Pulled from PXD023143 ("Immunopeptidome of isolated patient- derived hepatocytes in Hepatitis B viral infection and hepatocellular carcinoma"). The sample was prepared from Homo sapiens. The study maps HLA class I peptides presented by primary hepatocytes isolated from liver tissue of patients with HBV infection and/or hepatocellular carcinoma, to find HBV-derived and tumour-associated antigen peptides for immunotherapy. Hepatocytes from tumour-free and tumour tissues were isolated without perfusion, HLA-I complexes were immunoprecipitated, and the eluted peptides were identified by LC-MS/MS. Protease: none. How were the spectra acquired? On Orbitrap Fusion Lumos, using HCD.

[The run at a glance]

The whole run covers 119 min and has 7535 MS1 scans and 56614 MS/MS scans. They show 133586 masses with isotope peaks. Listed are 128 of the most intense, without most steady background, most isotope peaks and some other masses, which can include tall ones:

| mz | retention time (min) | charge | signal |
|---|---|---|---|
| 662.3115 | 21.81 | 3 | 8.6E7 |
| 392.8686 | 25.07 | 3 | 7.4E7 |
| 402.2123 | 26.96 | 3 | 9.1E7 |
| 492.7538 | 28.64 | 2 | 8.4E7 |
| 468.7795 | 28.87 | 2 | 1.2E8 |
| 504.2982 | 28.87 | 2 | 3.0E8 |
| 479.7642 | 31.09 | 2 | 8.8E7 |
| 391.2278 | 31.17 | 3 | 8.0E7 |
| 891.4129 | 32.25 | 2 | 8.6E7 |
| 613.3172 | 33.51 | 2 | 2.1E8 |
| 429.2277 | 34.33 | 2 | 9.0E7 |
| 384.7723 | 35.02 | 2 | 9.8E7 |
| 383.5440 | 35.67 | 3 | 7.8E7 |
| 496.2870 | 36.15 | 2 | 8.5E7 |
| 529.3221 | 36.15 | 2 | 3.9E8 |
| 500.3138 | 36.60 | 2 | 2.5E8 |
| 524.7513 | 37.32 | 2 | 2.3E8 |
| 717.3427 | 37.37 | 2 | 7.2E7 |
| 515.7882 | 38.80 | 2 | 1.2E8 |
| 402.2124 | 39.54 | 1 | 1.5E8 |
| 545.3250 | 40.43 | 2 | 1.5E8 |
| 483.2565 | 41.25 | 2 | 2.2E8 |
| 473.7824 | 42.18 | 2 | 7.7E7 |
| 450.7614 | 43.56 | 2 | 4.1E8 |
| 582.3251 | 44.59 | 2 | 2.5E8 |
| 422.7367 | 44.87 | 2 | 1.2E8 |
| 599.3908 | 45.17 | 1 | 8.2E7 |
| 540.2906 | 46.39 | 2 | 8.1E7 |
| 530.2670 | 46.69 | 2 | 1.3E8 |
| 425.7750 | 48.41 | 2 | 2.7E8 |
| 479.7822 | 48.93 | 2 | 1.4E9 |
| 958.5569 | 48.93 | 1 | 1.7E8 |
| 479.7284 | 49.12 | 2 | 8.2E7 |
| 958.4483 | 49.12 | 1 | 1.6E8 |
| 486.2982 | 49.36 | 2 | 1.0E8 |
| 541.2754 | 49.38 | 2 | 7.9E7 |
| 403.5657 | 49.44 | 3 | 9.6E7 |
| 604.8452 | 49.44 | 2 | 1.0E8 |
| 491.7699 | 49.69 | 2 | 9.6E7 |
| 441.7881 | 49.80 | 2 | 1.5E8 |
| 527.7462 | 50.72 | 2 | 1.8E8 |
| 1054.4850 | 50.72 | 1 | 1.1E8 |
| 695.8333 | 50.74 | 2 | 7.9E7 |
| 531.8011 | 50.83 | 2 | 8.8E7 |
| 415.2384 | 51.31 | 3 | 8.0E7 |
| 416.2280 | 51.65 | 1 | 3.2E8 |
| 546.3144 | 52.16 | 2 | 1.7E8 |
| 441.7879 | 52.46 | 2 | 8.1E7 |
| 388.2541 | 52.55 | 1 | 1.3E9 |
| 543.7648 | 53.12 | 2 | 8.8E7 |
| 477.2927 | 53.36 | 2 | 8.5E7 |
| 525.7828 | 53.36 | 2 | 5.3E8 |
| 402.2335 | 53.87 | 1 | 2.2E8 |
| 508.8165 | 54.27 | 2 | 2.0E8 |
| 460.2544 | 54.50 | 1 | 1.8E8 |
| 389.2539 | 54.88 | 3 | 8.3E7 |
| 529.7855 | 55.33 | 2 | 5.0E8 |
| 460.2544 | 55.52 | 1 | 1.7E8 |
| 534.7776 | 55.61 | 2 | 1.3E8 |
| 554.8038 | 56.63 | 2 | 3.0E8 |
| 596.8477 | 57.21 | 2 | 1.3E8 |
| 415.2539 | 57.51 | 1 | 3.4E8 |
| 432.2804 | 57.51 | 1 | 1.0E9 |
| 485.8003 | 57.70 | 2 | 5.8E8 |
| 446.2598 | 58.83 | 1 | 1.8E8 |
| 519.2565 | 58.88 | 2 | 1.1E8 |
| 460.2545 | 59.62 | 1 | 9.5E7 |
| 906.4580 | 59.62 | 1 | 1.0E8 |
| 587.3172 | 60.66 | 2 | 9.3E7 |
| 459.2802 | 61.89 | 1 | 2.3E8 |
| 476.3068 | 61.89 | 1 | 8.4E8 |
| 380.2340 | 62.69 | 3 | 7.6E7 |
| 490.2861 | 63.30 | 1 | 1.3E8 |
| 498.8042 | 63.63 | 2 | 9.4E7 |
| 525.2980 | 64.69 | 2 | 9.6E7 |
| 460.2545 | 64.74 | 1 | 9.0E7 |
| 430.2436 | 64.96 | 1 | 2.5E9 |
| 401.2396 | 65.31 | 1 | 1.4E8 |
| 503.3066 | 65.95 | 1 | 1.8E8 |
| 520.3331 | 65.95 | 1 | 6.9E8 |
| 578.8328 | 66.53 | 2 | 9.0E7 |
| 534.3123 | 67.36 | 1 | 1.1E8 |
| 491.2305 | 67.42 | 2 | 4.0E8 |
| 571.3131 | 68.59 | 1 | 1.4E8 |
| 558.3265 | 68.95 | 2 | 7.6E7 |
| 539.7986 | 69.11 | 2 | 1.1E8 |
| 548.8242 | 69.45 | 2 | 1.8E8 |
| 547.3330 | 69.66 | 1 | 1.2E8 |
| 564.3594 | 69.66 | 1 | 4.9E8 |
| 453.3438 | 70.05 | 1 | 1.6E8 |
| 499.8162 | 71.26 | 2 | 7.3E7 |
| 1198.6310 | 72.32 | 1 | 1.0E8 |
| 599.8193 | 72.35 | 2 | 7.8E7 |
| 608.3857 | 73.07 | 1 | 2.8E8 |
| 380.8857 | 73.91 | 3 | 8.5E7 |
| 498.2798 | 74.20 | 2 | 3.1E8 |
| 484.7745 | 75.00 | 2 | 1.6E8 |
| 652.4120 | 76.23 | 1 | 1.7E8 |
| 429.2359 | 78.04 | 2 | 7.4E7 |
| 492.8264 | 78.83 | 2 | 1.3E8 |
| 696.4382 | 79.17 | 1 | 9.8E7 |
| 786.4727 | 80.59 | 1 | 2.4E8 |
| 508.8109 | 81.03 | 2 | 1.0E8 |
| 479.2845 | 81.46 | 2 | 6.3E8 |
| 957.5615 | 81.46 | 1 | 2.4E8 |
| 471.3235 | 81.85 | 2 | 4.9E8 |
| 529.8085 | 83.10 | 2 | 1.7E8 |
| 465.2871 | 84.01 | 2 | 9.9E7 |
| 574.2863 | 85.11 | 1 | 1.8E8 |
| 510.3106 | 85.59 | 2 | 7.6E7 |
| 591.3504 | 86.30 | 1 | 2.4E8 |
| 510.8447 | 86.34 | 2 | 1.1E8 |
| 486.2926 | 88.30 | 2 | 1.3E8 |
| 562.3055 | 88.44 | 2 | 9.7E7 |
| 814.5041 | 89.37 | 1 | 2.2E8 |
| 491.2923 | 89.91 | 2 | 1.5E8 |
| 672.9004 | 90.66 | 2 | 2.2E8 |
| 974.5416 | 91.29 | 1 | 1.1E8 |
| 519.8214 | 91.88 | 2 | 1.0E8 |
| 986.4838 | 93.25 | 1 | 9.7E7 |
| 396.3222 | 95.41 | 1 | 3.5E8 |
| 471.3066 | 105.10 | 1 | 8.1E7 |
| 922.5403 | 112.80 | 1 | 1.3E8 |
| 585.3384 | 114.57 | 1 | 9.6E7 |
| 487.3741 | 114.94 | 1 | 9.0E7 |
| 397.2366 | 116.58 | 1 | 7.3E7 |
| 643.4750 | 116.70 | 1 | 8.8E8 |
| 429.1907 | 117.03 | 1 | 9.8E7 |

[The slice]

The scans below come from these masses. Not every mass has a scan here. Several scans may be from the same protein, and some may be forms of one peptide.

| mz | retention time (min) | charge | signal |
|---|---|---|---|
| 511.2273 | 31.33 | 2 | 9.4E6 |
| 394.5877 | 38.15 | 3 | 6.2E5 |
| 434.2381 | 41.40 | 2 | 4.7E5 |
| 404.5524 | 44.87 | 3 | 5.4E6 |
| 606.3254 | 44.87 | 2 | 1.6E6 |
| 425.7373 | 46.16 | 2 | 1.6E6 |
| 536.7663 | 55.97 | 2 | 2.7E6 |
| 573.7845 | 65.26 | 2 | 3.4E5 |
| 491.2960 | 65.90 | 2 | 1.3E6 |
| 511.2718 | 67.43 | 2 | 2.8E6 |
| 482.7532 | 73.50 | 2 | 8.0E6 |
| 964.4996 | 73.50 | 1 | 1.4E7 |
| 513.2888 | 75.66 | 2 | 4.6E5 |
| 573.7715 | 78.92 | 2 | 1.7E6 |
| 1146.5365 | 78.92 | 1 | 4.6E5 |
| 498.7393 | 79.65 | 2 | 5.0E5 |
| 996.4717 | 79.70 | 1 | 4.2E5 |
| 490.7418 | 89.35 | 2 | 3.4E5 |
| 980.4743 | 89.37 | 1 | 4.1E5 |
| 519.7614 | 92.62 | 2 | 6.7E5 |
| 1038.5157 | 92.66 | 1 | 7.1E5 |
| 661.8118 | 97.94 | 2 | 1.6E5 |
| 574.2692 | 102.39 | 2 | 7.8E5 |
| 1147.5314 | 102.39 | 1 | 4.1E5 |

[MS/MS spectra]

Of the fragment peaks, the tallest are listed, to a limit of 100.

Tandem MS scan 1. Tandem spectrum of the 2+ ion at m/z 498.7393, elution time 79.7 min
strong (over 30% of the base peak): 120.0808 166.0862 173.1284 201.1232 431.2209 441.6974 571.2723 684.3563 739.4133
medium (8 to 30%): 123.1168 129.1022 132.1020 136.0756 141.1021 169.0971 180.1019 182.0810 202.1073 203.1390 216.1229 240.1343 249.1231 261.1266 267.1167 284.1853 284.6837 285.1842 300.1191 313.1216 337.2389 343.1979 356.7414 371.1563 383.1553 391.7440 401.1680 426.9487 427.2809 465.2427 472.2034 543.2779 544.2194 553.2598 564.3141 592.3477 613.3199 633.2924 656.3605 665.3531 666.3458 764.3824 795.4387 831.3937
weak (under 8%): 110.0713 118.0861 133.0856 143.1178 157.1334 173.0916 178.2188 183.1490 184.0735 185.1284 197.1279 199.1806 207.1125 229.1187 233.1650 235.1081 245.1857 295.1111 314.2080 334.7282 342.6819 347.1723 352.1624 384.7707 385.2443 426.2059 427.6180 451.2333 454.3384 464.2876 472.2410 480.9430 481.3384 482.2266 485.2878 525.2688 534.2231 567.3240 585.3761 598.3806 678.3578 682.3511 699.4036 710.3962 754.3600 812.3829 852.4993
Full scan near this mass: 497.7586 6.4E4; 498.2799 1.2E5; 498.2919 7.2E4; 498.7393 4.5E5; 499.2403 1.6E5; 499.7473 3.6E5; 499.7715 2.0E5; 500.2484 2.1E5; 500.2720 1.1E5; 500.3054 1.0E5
Assignment: APSDTVLM[Oxidation]F, near certain, 99%
Source protein: RNA polymerase-associated protein CTR9 homolog (CTR9, Q6PD62)
Annotated peaks:
m/z 166.0862: y1
m/z 313.1216: y2
m/z 426.2059: y3
m/z 525.2688: y4
m/z 169.0971: b2
m/z 371.1563: b4
m/z 472.2034: b5
m/z 571.2723: b6
m/z 684.3563: b7
m/z 831.3937: b8
m/z 249.1231: y2-CH4SO
m/z 295.1111: y2-H2O
m/z 764.3824: y7-CH4SO
m/z 553.2598: b6-H2O
m/z 666.3458: b7-H2O
m/z 141.1021: a2
m/z 543.2779: a6
m/z 656.3605: a7
m/z 300.1191: internal PSD
m/z 314.2080: internal TVL
m/z 401.1680: internal PSDT
m/z 613.3199: internal PSDTVL
m/z 120.0808: immonium F

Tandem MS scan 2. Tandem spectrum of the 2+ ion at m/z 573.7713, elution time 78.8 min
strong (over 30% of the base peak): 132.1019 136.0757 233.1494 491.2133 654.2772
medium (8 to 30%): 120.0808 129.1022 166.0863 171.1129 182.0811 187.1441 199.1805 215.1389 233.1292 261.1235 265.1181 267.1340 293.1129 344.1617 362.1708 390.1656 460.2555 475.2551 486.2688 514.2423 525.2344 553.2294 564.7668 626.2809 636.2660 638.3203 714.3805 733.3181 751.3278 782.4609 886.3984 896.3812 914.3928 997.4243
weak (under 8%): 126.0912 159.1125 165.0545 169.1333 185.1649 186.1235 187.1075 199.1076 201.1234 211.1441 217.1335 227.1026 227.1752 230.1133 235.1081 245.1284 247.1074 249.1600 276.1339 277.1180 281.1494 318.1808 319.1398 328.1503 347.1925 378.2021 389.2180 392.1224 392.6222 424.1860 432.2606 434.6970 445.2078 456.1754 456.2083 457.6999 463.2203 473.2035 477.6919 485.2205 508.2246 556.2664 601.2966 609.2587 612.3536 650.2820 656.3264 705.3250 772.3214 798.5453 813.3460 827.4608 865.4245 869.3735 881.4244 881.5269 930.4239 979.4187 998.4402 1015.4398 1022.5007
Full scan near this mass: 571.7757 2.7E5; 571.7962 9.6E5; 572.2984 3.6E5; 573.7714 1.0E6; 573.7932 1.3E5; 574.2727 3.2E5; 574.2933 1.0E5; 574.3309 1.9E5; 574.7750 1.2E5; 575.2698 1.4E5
Assignment: TPYEYPYTL, very likely, 95%
Source protein: KH domain-containing RNA-binding protein QKI (QKI, Q96PU8)
Annotated peaks:
m/z 132.1019: y1
m/z 233.1494: y2
m/z 656.3264: y5
m/z 199.1076: b2
m/z 362.1708: b3
m/z 491.2133: b4
m/z 654.2772: b5
m/z 751.3278: b6
m/z 914.3928: b7
m/z 1015.4398: b8
m/z 215.1389: y2-H2O
m/z 378.2021: y3-H2O
m/z 475.2551: y4-H2O
m/z 638.3203: y5-H2O
m/z 930.4239: y7-H2O
m/z 344.1617: b3-H2O
m/z 473.2035: b4-H2O
m/z 636.2660: b5-H2O
m/z 733.3181: b6-H2O
m/z 896.3812: b7-H2O
m/z 997.4243: b8-H2O
m/z 171.1129: a2
m/z 463.2203: a4
m/z 626.2809: a5
m/z 886.3984: a7
m/z 564.7668: precursor-H2O²⁺
m/z 233.1292: internal PY-CO
m/z 247.1074: internal YT-H2O
m/z 261.1235: internal PY
m/z 265.1181: internal YT
m/z 293.1129: internal YE
m/z 390.1656: internal PYE
m/z 424.1860: internal YPY
m/z 456.1754: internal YEY
m/z 525.2344: internal YPYT
m/z 553.2294: internal PYEY
m/z 650.2820: internal PYEYP
m/z 813.3460: internal PYEYPY
m/z 136.0757: immonium Y

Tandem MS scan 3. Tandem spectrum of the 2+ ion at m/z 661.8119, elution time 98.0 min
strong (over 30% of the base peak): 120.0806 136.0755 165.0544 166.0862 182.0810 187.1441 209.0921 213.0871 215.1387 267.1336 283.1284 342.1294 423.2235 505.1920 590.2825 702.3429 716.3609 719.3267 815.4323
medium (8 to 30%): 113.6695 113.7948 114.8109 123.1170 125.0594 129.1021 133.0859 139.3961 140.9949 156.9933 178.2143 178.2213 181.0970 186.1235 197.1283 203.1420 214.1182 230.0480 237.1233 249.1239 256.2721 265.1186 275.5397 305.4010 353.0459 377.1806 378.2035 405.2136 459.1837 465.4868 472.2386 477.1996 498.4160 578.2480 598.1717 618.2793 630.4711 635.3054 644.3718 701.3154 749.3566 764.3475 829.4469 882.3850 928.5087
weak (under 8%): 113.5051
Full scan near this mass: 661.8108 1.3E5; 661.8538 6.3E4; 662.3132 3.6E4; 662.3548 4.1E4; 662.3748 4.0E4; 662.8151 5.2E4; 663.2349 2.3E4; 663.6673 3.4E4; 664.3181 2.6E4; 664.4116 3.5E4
Assignment: [Gln->pyro-Glu]-QPLTPDEYLTY, near certain, 99%
Source protein: Guanylate-binding protein 1 (GBP1, P32455)
Annotated peaks:
m/z 182.0810: y1
m/z 283.1284: y2
m/z 209.0921: b2
m/z 423.2235: b4
m/z 635.3054: b6
m/z 764.3475: b7
m/z 265.1186: y2-H2O
m/z 378.2035: y3-H2O
m/z 882.3850: y7-H2O
m/z 405.2136: b4-H2O
m/z 618.2793: b6-NH3
m/z 181.0970: a2
m/z 342.1294: internal PDE
m/z 505.1920: internal PDEY
m/z 719.3267: internal PDEYLT
m/z 136.0755: immonium Y

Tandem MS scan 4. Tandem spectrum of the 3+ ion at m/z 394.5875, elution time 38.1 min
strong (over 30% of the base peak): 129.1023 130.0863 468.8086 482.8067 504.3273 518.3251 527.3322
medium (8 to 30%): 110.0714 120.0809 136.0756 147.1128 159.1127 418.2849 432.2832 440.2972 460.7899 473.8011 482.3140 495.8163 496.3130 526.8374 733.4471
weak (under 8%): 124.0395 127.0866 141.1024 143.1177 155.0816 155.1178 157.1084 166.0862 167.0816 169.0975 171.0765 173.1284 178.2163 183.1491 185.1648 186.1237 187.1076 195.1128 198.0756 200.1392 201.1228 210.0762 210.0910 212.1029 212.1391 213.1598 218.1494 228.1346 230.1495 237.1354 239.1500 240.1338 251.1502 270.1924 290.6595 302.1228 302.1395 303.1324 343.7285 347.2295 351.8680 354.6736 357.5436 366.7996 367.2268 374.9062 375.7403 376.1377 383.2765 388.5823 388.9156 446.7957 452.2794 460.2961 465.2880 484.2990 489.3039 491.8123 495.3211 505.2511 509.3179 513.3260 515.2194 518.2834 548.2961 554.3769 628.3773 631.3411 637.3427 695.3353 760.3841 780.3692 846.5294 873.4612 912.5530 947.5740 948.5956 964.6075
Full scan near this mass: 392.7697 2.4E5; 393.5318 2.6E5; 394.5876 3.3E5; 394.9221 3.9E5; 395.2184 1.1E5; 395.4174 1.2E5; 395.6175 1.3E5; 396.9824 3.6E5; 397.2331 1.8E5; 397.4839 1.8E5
Assignment: RILGPRGLTAK, near certain, 99%
Source protein: KH domain-containing RNA-binding protein QKI (QKI, Q96PU8)
Annotated peaks:
m/z 147.1128: y1
m/z 218.1494: y2
m/z 432.2832: y4
m/z 489.3039: y5
m/z 513.3260: y10²⁺
m/z 270.1924: b2
m/z 383.2765: b3
m/z 440.2972: b4
m/z 347.2295: b6²⁺
m/z 375.7403: b7²⁺
m/z 964.6075: b9
m/z 482.8067: b9²⁺
m/z 518.3251: b10²⁺
m/z 129.1023: y1-H2O
m/z 130.0863: y1-NH3
m/z 200.1392: y2-H2O
m/z 201.1228: y2-NH3
m/z 628.3773: y6-NH3
m/z 127.0866: b2-NH3²⁺
m/z 212.1391: b4-NH3²⁺
m/z 733.4471: b7-NH3
m/z 367.2268: b7-NH3²⁺
m/z 846.5294: b8-NH3
m/z 947.5740: b9-NH3
m/z 473.8011: b9-H2O²⁺
m/z 509.3179: b10-H2O²⁺
m/z 388.5823: precursor-H2O³⁺
m/z 388.9156: precursor-NH3³⁺
m/z 155.0816: internal GP

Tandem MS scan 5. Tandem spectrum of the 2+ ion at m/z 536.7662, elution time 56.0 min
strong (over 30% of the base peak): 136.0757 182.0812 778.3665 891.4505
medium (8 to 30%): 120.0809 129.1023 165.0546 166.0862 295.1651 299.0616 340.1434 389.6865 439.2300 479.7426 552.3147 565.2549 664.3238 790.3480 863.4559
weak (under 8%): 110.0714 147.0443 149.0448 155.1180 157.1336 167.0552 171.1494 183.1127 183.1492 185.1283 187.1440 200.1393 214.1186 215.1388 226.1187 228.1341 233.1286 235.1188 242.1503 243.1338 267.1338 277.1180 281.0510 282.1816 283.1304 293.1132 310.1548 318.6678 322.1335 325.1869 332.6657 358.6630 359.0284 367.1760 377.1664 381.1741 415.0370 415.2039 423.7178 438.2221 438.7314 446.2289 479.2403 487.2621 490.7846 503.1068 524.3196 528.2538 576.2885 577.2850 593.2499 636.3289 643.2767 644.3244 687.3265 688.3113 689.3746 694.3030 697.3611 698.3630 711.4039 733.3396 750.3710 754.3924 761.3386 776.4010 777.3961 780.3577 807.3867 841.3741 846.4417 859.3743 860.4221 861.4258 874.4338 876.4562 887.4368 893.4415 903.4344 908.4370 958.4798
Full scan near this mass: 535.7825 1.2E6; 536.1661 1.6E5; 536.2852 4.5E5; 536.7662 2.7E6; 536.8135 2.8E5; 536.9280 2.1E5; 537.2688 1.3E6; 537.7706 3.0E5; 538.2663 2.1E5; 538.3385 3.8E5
Assignment: AMHPQVNIY, near certain, 99%
Source protein: Fascin (FSCN1, Q16658)
Annotated peaks:
m/z 182.0812: y1
m/z 295.1651: y2
m/z 636.3289: y5
m/z 340.1434: b3
m/z 565.2549: b5
m/z 283.1304: b5²⁺
m/z 664.3238: b6
m/z 332.6657: b6²⁺
m/z 778.3665: b7
m/z 389.6865: b7²⁺
m/z 891.4505: b8
m/z 446.2289: b8²⁺
m/z 322.1335: b3-H2O
m/z 761.3386: b7-NH3
m/z 381.1741: b7-NH3²⁺
m/z 750.3710: a7
m/z 863.4559: a8
m/z 528.2538: precursor-NH3²⁺
m/z 200.1393: internal QV-CO
m/z 214.1186: internal VN
m/z 226.1187: internal PQ
m/z 228.1341: internal QV
m/z 235.1188: internal HP
m/z 325.1869: internal PQV
m/z 439.2300: internal PQVN
m/z 552.3147: internal PQVNI
m/z 110.0714: immonium H
m/z 136.0757: immonium Y

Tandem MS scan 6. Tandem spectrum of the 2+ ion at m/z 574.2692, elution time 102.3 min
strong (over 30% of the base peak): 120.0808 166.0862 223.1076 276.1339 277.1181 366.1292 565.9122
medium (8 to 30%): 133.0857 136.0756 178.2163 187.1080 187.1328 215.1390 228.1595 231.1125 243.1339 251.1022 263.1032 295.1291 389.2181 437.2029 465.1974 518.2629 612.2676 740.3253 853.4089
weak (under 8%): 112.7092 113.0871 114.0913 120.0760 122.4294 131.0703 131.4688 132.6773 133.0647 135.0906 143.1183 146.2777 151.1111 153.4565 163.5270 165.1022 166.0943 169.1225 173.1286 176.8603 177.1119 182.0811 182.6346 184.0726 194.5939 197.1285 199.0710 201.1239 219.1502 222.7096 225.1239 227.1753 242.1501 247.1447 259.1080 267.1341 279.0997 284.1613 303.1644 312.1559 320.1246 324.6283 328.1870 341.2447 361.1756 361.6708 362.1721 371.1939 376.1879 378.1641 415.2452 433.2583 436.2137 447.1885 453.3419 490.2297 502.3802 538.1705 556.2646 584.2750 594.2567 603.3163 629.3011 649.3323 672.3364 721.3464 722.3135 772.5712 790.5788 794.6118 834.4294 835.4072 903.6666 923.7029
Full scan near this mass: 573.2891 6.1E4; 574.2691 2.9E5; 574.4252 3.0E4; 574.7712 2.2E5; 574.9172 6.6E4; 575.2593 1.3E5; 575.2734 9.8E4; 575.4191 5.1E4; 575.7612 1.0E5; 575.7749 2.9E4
Assignment: SYDVFQLEF, near certain, 99%
Source protein: Fascin (FSCN1, Q16658)
Annotated peaks:
m/z 166.0862: y1
m/z 295.1291: y2
m/z 251.1022: b2
m/z 366.1292: b3
m/z 465.1974: b4
m/z 612.2676: b5
m/z 740.3253: b6
m/z 853.4089: b7
m/z 277.1181: y2-H2O
m/z 518.2629: y4-H2O
m/z 447.1885: b4-H2O
m/z 594.2567: b5-H2O
m/z 722.3135: b6-H2O
m/z 223.1076: a2
m/z 437.2029: a4
m/z 584.2750: a5
m/z 215.1390: internal LE-CO
m/z 219.1502: internal VF-CO
m/z 225.1239: internal LE-H2O
m/z 242.1501: internal QL
m/z 243.1339: internal LE
m/z 247.1447: internal VF
m/z 276.1339: internal FQ
m/z 279.0997: internal YD
m/z 362.1721: internal DVF
m/z 371.1939: internal QLE
m/z 378.1641: internal YDV
m/z 389.2181: internal FQL
m/z 490.2297: internal DVFQ
m/z 120.0808: immonium F
m/z 136.0756: immonium Y

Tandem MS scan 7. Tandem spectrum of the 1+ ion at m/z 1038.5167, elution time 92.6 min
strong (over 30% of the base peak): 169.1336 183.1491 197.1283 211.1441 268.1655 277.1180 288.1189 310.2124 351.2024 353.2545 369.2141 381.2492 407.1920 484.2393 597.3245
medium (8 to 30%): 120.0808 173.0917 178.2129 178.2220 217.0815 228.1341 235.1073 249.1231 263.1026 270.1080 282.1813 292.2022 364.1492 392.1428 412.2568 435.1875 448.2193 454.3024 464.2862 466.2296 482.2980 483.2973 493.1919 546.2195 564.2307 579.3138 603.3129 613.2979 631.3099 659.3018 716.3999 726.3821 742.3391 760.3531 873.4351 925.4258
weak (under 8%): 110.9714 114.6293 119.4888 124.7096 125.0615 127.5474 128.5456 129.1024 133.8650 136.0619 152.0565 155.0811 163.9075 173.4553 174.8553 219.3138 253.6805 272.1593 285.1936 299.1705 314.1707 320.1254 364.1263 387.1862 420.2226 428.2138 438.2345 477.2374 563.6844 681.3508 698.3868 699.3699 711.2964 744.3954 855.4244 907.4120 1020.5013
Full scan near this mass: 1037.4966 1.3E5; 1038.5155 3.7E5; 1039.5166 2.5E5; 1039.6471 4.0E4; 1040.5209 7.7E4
Assignment: LPVATDFEF, near certain, 99%
Source protein: Constitutive coactivator of peroxisome proliferator-activated receptor gamma (FAM120B, Q96EK7)
Annotated peaks:
m/z 925.4258: y8
m/z 211.1441: b2
m/z 310.2124: b3
m/z 381.2492: b4
m/z 482.2980: b5
m/z 597.3245: b6
m/z 744.3954: b7
m/z 873.4351: b8
m/z 277.1180: y2-H2O
m/z 711.2964: y6-H2O
m/z 907.4120: y8-H2O
m/z 464.2862: b5-H2O
m/z 579.3138: b6-H2O
m/z 726.3821: b7-H2O
m/z 855.4244: b8-H2O
m/z 183.1491: a2
m/z 353.2545: a4
m/z 454.3024: a5
m/z 716.3999: a7
m/z 1020.5013: precursor-H2O
m/z 268.1655: internal PVA
m/z 270.1080: internal ATD-H2O
m/z 272.1593: internal VAT
m/z 288.1189: internal ATD
m/z 364.1492: internal TDF
m/z 369.2141: internal PVAT
m/z 387.1862: internal VATD
m/z 392.1428: internal DFE
m/z 435.1875: internal ATDF
m/z 484.2393: internal PVATD
m/z 493.1919: internal TDFE
m/z 631.3099: internal PVATDF
m/z 120.0808: immonium F

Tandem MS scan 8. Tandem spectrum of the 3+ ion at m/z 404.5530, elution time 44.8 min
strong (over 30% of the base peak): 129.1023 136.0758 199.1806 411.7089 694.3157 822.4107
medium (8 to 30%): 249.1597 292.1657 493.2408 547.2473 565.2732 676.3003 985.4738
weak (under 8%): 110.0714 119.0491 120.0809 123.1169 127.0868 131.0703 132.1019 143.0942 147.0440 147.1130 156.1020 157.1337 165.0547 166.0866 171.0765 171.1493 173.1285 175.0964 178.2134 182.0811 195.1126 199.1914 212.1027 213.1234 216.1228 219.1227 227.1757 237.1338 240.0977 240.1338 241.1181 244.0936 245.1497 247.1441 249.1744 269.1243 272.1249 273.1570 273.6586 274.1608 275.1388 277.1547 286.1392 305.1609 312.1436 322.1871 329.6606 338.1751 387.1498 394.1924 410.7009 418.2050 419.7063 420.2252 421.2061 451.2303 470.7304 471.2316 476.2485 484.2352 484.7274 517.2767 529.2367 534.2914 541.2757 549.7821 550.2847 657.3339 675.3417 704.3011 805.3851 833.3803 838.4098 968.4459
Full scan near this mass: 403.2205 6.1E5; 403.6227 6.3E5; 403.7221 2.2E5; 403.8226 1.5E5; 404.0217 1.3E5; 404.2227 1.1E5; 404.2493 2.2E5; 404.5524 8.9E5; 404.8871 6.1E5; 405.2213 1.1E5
Assignment: IIYKENERF, near certain, 99%
Source protein: Complement factor H (CFH, P08603)
Annotated peaks:
m/z 166.0866: y1
m/z 322.1871: y2
m/z 451.2303: y3
m/z 565.2732: y4
m/z 694.3157: y5
m/z 822.4107: y6
m/z 411.7089: y6²⁺
m/z 985.4738: y7
m/z 493.2408: y7²⁺
m/z 549.7821: y8²⁺
m/z 227.1757: b2
m/z 305.1609: y2-NH3
m/z 676.3003: y5-H2O
m/z 805.3851: y6-NH3
m/z 968.4459: y7-NH3
m/z 484.2352: y7-H2O²⁺
m/z 484.7274: y7-NH3²⁺
m/z 199.1806: a2
m/z 244.0936: internal EN
m/z 249.1597: internal IY-CO
m/z 277.1547: internal IY
m/z 292.1657: internal YK
m/z 421.2061: internal YKE
m/z 529.2367: internal ENER
m/z 534.2914: internal IYKE
m/z 120.0809: immonium F
m/z 136.0758: immonium Y
m/z 550.2847: y8²⁺ isotope

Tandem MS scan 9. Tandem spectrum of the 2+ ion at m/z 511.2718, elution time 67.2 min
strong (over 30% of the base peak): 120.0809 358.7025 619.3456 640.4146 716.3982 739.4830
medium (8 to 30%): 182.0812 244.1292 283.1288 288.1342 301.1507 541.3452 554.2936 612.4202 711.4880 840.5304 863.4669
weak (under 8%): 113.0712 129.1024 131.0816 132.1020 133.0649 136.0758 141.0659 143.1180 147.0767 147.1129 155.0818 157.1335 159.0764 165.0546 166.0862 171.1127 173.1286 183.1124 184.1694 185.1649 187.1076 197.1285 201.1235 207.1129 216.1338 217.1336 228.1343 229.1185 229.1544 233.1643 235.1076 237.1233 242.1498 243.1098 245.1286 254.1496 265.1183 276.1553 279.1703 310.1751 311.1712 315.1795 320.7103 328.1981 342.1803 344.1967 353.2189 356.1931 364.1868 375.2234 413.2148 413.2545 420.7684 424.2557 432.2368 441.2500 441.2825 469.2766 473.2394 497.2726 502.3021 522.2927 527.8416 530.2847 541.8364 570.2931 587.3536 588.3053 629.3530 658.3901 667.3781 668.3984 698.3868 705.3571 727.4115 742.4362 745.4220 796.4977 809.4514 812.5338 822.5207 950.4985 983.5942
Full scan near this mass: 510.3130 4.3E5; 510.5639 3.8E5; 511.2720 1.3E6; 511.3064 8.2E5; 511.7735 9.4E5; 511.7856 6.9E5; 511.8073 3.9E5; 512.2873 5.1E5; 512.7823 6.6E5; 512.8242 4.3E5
Assignment: ASFPPFVEK, near certain, 99%
Source protein: Platelet glycoprotein 4 (CD36, P16671)
Annotated peaks:
m/z 147.1129: y1
m/z 276.1553: y2
m/z 375.2234: y3
m/z 522.2927: y4
m/z 619.3456: y5
m/z 310.1751: y5²⁺
m/z 716.3982: y6
m/z 358.7025: y6²⁺
m/z 863.4669: y7
m/z 432.2368: y7²⁺
m/z 950.4985: y8
m/z 159.0764: b2
m/z 129.1024: y1-H2O
m/z 698.3868: y6-H2O
m/z 141.0659: b2-H2O
m/z 288.1342: b3-H2O
m/z 131.0816: a2
m/z 201.1235: internal VE-CO
m/z 207.1129: internal SF-CO
m/z 217.1336: internal FP-CO
m/z 229.1185: internal VE
m/z 235.1076: internal SF
m/z 245.1286: internal FP
m/z 342.1803: internal FPP
m/z 344.1967: internal PFV
m/z 441.2500: internal PPFV
m/z 473.2394: internal PFVE
m/z 570.2931: internal PPFVE
m/z 120.0809: immonium F

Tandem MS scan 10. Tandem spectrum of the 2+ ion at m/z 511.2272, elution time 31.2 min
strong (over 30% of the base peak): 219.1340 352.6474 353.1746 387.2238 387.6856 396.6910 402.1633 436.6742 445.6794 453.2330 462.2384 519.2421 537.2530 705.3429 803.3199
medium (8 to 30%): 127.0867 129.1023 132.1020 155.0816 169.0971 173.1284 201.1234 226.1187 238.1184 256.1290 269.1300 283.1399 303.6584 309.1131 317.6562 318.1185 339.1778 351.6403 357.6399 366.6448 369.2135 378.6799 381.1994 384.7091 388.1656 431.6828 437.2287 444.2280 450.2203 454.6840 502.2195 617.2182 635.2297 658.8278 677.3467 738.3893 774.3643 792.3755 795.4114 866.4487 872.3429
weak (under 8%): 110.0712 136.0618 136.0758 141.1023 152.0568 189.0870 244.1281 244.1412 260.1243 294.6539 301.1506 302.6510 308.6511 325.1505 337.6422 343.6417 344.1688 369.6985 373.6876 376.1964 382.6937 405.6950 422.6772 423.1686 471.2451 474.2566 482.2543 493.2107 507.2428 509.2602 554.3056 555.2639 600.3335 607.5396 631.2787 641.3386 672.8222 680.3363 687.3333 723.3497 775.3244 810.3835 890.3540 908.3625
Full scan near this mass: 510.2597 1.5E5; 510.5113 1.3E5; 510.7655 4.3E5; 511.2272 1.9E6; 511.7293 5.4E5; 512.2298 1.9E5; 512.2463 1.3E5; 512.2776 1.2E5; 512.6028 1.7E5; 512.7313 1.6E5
Assignment: no confident match

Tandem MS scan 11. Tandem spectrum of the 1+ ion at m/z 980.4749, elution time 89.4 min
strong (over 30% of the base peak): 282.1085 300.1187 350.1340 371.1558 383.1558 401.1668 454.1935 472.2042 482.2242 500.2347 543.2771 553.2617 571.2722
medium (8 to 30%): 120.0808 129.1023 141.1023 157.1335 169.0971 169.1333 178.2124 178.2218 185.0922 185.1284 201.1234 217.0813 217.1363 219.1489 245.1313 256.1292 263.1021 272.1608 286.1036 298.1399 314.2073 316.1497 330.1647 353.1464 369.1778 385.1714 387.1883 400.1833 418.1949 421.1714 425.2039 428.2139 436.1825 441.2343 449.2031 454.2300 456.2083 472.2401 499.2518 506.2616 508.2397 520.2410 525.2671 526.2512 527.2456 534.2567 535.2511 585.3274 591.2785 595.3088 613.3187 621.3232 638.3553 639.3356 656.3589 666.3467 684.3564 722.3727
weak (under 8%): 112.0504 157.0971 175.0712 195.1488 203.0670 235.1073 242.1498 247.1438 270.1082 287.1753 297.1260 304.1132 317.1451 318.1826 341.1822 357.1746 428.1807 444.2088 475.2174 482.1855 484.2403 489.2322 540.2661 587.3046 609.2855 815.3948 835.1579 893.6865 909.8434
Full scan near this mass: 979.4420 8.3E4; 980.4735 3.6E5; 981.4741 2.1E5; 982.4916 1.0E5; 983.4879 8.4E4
Relative to scan 1, this peptide measures about 16.00 Da lighter. The peaks in common include that scan's b2, b4, b5, b6 and b7. Shifted by that mass: scan 1's b8 to 815.3948, y2 to 297.1260.
Assignment: APSDTVLMF, near certain, 99%
Source protein: RNA polymerase-associated protein CTR9 homolog (CTR9, Q6PD62)
Annotated peaks:
m/z 297.1260: y2
m/z 169.0971: b2
m/z 256.1292: b3
m/z 371.1558: b4
m/z 472.2042: b5
m/z 571.2722: b6
m/z 684.3564: b7
m/z 815.3948: b8
m/z 353.1464: b4-H2O
m/z 454.1935: b5-H2O
m/z 553.2617: b6-H2O
m/z 666.3467: b7-H2O
m/z 141.1023: a2
m/z 444.2088: a5
m/z 543.2771: a6
m/z 656.3589: a7
m/z 282.1085: internal PSD-H2O
m/z 286.1036: internal SDT-H2O
m/z 298.1399: internal DTV-H2O
m/z 300.1187: internal PSD
m/z 304.1132: internal SDT
m/z 314.2073: internal TVL
m/z 316.1497: internal DTV
m/z 401.1668: internal PSDT
m/z 500.2347: internal PSDTV
m/z 613.3187: internal PSDTVL
m/z 120.0808: immonium F

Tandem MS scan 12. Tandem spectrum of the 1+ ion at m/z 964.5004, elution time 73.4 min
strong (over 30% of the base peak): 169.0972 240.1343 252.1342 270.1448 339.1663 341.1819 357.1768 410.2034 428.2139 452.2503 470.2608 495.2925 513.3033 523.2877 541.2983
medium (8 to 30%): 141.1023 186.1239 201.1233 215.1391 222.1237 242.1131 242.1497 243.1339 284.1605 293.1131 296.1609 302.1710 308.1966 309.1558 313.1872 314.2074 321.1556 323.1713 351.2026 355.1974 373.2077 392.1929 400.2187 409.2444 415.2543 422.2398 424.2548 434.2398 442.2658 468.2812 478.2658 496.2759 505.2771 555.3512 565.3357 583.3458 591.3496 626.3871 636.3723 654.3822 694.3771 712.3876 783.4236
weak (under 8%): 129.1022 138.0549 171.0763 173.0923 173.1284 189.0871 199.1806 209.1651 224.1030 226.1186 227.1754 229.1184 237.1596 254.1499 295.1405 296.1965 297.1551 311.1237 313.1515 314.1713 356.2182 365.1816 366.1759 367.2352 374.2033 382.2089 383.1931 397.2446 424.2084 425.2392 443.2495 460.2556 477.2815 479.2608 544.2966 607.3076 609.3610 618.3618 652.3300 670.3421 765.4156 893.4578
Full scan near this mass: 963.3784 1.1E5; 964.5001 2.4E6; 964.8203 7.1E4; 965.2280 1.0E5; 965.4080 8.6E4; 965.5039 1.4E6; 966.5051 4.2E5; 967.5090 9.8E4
Assignment: APATSILEY, near certain, 99%
Source protein: KH domain-containing RNA-binding protein QKI (QKI, Q96PU8)
Annotated peaks:
m/z 311.1237: y2
m/z 424.2084: y3
m/z 893.4578: y8
m/z 169.0972: b2
m/z 240.1343: b3
m/z 341.1819: b4
m/z 428.2139: b5
m/z 541.2983: b6
m/z 654.3822: b7
m/z 783.4236: b8
m/z 293.1131: y2-H2O
m/z 323.1713: b4-H2O
m/z 410.2034: b5-H2O
m/z 523.2877: b6-H2O
m/z 636.3723: b7-H2O
m/z 765.4156: b8-H2O
m/z 141.1023: a2
m/z 313.1872: a4
m/z 400.2187: a5
m/z 513.3033: a6
m/z 626.3871: a7
m/z 252.1342: internal PAT-H2O
m/z 270.1448: internal PAT
m/z 284.1605: internal TSI-H2O
m/z 296.1965: internal SIL-H2O
m/z 302.1710: internal TSI
m/z 314.2074: internal SIL
m/z 356.2182: internal ILE
m/z 357.1768: internal PATS
m/z 373.2077: internal ATSI
m/z 415.2543: internal TSIL
m/z 443.2495: internal SILE
m/z 470.2608: internal PATSI
m/z 583.3458: internal PATSIL

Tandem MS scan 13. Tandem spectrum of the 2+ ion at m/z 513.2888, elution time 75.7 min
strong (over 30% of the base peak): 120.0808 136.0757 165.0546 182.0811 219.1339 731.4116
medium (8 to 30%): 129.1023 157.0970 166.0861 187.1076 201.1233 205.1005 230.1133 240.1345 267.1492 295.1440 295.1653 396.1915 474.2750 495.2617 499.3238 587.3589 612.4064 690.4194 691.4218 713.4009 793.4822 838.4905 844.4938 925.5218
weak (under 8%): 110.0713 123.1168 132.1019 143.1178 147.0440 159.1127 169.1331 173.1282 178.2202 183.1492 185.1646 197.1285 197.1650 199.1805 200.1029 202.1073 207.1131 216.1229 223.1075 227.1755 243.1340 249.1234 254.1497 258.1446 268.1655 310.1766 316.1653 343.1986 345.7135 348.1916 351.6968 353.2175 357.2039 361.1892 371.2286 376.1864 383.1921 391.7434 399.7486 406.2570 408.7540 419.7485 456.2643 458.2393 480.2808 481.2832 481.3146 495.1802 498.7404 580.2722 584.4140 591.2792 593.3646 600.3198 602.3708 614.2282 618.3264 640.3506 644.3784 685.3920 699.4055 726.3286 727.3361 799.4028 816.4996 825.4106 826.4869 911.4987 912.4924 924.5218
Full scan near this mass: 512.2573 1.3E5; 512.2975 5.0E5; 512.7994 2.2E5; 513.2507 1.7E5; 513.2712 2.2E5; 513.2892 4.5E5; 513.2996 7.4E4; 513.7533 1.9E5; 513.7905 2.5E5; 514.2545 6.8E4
Assignment: TMKILGSLY, near certain, 99%
Source protein: RNA polymerase-associated protein CTR9 homolog (CTR9, Q6PD62)
Annotated peaks:
m/z 182.0811: y1
m/z 295.1653: y2
m/z 793.4822: y7
m/z 924.5218: y8
m/z 361.1892: b3
m/z 474.2750: b4
m/z 587.3589: b5
m/z 644.3784: b6
m/z 731.4116: b7
m/z 844.4938: b8
m/z 456.2643: b4-H2O
m/z 713.4009: b7-H2O
m/z 357.2039: b7-H2O²⁺
m/z 826.4869: b8-H2O
m/z 205.1005: a2
m/z 816.4996: a8
m/z 240.1345: internal LGS-H2O
m/z 258.1446: internal LGS
m/z 371.2286: internal ILGS
m/z 136.0757: immonium Y

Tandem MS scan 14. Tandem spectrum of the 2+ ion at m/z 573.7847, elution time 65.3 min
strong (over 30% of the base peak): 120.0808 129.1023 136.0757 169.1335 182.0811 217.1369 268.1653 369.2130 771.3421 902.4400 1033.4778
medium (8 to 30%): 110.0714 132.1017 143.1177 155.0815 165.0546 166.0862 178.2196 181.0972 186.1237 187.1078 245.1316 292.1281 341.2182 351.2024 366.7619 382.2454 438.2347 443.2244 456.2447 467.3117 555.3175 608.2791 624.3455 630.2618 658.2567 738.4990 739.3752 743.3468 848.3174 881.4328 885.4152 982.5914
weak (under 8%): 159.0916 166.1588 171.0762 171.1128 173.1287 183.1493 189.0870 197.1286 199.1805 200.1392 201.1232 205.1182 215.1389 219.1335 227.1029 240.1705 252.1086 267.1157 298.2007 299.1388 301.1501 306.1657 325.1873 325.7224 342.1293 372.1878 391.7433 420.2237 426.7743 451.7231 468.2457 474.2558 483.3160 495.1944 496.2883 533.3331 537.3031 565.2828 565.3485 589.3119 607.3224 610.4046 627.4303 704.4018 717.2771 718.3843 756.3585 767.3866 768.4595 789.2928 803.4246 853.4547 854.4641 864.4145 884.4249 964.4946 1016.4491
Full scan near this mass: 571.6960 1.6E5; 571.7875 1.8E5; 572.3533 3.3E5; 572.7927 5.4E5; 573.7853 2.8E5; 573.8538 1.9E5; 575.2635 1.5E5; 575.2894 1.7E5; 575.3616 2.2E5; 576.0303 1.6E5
Assignment: IMYDQNHLL, near certain, 99%
Source protein: RNA polymerase-associated protein CTR9 homolog (CTR9, Q6PD62)
Annotated peaks:
m/z 132.1017: y1
m/z 382.2454: y3
m/z 496.2883: y4
m/z 624.3455: y5
m/z 739.3752: y6
m/z 902.4400: y7
m/z 451.7231: y7²⁺
m/z 1033.4778: y8
m/z 245.1316: b2
m/z 607.3224: y5-NH3
m/z 884.4249: y7-H2O
m/z 885.4152: y7-NH3
m/z 1016.4491: y8-NH3
m/z 217.1369: a2
m/z 495.1944: internal DQNH
m/z 110.0714: immonium H
m/z 136.0757: immonium Y

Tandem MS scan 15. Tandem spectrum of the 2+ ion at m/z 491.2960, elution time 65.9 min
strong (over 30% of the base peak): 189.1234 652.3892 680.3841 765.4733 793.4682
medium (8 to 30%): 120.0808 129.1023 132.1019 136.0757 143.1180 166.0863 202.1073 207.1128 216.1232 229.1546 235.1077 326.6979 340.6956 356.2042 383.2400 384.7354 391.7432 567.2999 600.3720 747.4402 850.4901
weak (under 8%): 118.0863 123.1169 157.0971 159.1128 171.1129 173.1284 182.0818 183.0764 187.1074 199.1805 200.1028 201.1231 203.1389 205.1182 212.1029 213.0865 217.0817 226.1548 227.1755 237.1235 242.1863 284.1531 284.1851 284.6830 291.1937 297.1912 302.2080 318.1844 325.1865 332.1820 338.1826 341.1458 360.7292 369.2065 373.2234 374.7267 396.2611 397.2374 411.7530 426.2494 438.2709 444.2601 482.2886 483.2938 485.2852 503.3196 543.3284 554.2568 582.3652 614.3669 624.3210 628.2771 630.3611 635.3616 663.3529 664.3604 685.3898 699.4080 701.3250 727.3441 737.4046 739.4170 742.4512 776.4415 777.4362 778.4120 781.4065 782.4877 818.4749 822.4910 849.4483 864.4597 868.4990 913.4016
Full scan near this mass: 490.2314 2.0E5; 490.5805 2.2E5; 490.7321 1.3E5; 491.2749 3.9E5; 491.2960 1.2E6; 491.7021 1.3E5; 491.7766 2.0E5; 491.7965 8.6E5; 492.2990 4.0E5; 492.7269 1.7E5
Assignment: AQRPNLIGL, near certain, 99%
Source protein: RNA-binding protein 26 (RBM26, Q5T8P6)
Annotated peaks:
m/z 132.1019: y1
m/z 189.1234: y2
m/z 302.2080: y3
m/z 782.4877: y7
m/z 391.7432: y7²⁺
m/z 200.1028: b2
m/z 356.2042: b3
m/z 567.2999: b5
m/z 284.1531: b5²⁺
m/z 680.3841: b6
m/z 340.6956: b6²⁺
m/z 793.4682: b7
m/z 397.2374: b7²⁺
m/z 850.4901: b8
m/z 171.1129: y2-H2O
m/z 183.0764: b2-NH3
m/z 663.3529: b6-NH3
m/z 332.1820: b6-NH3²⁺
m/z 776.4415: b7-NH3
m/z 652.3892: a6
m/z 765.4733: a7
m/z 822.4910: a8
m/z 482.2886: precursor-H2O²⁺
m/z 199.1805: internal LI-CO
m/z 212.1029: internal PN
m/z 227.1755: internal LI
m/z 325.1865: internal PNL
m/z 438.2709: internal PNLI
Looks chimeric with: YAFPKAVSV (2+), giving y1 118.0863, y2 205.1182, b2 235.1077, y5 503.3196, y6 600.3720, y7 747.4402, y8 818.4749, b8 864.4597

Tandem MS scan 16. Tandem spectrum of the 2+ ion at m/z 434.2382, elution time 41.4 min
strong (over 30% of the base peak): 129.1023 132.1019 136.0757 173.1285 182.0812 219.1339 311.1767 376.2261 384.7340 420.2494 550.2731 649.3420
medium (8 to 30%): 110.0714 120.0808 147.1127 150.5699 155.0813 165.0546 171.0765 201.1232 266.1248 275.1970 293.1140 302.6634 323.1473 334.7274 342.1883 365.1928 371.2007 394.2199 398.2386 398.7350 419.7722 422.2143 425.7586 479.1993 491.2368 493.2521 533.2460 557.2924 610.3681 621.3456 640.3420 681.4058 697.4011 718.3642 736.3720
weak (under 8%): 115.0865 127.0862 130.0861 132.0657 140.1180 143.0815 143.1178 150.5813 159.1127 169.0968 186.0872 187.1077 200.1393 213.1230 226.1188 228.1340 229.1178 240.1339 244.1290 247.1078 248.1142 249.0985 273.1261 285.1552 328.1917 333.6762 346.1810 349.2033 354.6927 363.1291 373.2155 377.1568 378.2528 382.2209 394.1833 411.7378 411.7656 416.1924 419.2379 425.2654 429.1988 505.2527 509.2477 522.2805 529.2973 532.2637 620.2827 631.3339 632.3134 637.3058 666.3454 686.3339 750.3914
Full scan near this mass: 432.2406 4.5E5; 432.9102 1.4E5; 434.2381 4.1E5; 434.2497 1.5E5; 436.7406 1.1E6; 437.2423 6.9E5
Assignment: VQHQGVSL, very likely, 90%
Source protein: Vacuolar protein sorting-associated protein 26C (VPS26C, O14972)
Annotated peaks:
m/z 132.1019: y1
m/z 219.1339: y2
m/z 640.3420: y6
m/z 228.1340: b2
m/z 365.1928: b3
m/z 493.2521: b4
m/z 550.2731: b5
m/z 649.3420: b6
m/z 736.3720: b7
m/z 201.1232: y2-H2O
m/z 750.3914: y7-H2O
m/z 532.2637: b5-H2O
m/z 533.2460: b5-NH3
m/z 631.3339: b6-H2O
m/z 632.3134: b6-NH3
m/z 718.3642: b7-H2O
m/z 200.1393: a2
m/z 522.2805: a5
m/z 621.3456: a6
m/z 226.1188: internal GVS-H2O
m/z 244.1290: internal GVS
m/z 285.1552: internal QGV
m/z 323.1473: internal HQG
m/z 394.1833: internal QHQ
m/z 422.2143: internal HQGV
m/z 110.0714: immonium H

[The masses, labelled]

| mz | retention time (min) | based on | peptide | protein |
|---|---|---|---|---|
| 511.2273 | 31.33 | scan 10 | no label | - |
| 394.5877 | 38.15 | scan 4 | RILGPRGLTAK | QKI |
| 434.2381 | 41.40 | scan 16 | VQHQGVSL | VPS26C |
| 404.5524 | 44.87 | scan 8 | IIYKENERF | CFH |
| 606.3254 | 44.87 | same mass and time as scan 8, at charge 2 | IIYKENERF | CFH |
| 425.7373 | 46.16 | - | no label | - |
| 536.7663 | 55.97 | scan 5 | AMHPQVNIY | FSCN1 |
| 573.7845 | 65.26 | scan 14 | IMYDQNHLL | CTR9 |
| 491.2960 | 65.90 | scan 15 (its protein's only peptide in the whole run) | AQRPNLIGL | RBM26 (rests on one peptide) |
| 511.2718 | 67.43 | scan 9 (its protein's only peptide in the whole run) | ASFPPFVEK | CD36 (rests on one peptide) |
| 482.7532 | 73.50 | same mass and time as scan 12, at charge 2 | APATSILEY | QKI |
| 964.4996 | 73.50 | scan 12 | APATSILEY | QKI |
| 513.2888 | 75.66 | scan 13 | TMKILGSLY | CTR9 |
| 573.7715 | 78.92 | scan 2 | TPYEYPYTL | QKI |
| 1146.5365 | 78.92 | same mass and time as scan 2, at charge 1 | TPYEYPYTL | QKI |
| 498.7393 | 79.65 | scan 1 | APSDTVLM[Oxidation]F | CTR9 |
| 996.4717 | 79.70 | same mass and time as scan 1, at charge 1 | APSDTVLM[Oxidation]F | CTR9 |
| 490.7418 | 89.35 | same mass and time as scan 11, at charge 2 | APSDTVLMF | CTR9 |
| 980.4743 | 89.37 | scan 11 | APSDTVLMF | CTR9 |
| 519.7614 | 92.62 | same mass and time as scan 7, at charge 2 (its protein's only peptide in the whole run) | LPVATDFEF | FAM120B (rests on one peptide) |
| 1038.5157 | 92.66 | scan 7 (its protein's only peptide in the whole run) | LPVATDFEF | FAM120B (rests on one peptide) |
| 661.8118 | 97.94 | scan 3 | [Gln->pyro-Glu]-QPLTPDEYLTY | GBP1 |
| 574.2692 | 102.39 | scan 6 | SYDVFQLEF | FSCN1 |
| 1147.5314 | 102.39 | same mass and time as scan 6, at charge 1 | SYDVFQLEF | FSCN1 |

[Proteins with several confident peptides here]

- Scans 1, 11, 13 and 14: 3 peptides of RNA polymerase-associated protein CTR9 homolog (CTR9, Q6PD62). These scans cover residues 124-132, 377-385 and 747-755 of its 1173 residues.
- Scans 2, 4 and 12: 3 peptides of KH domain-containing RNA-binding protein QKI (QKI, Q96PU8). These scans cover residues 101-111 and 286-303 of its 341 residues.
- Scans 5 and 6: 2 peptides of Fascin (FSCN1, Q16658). These scans cover residues 137-145 and 410-418 of its 493 residues.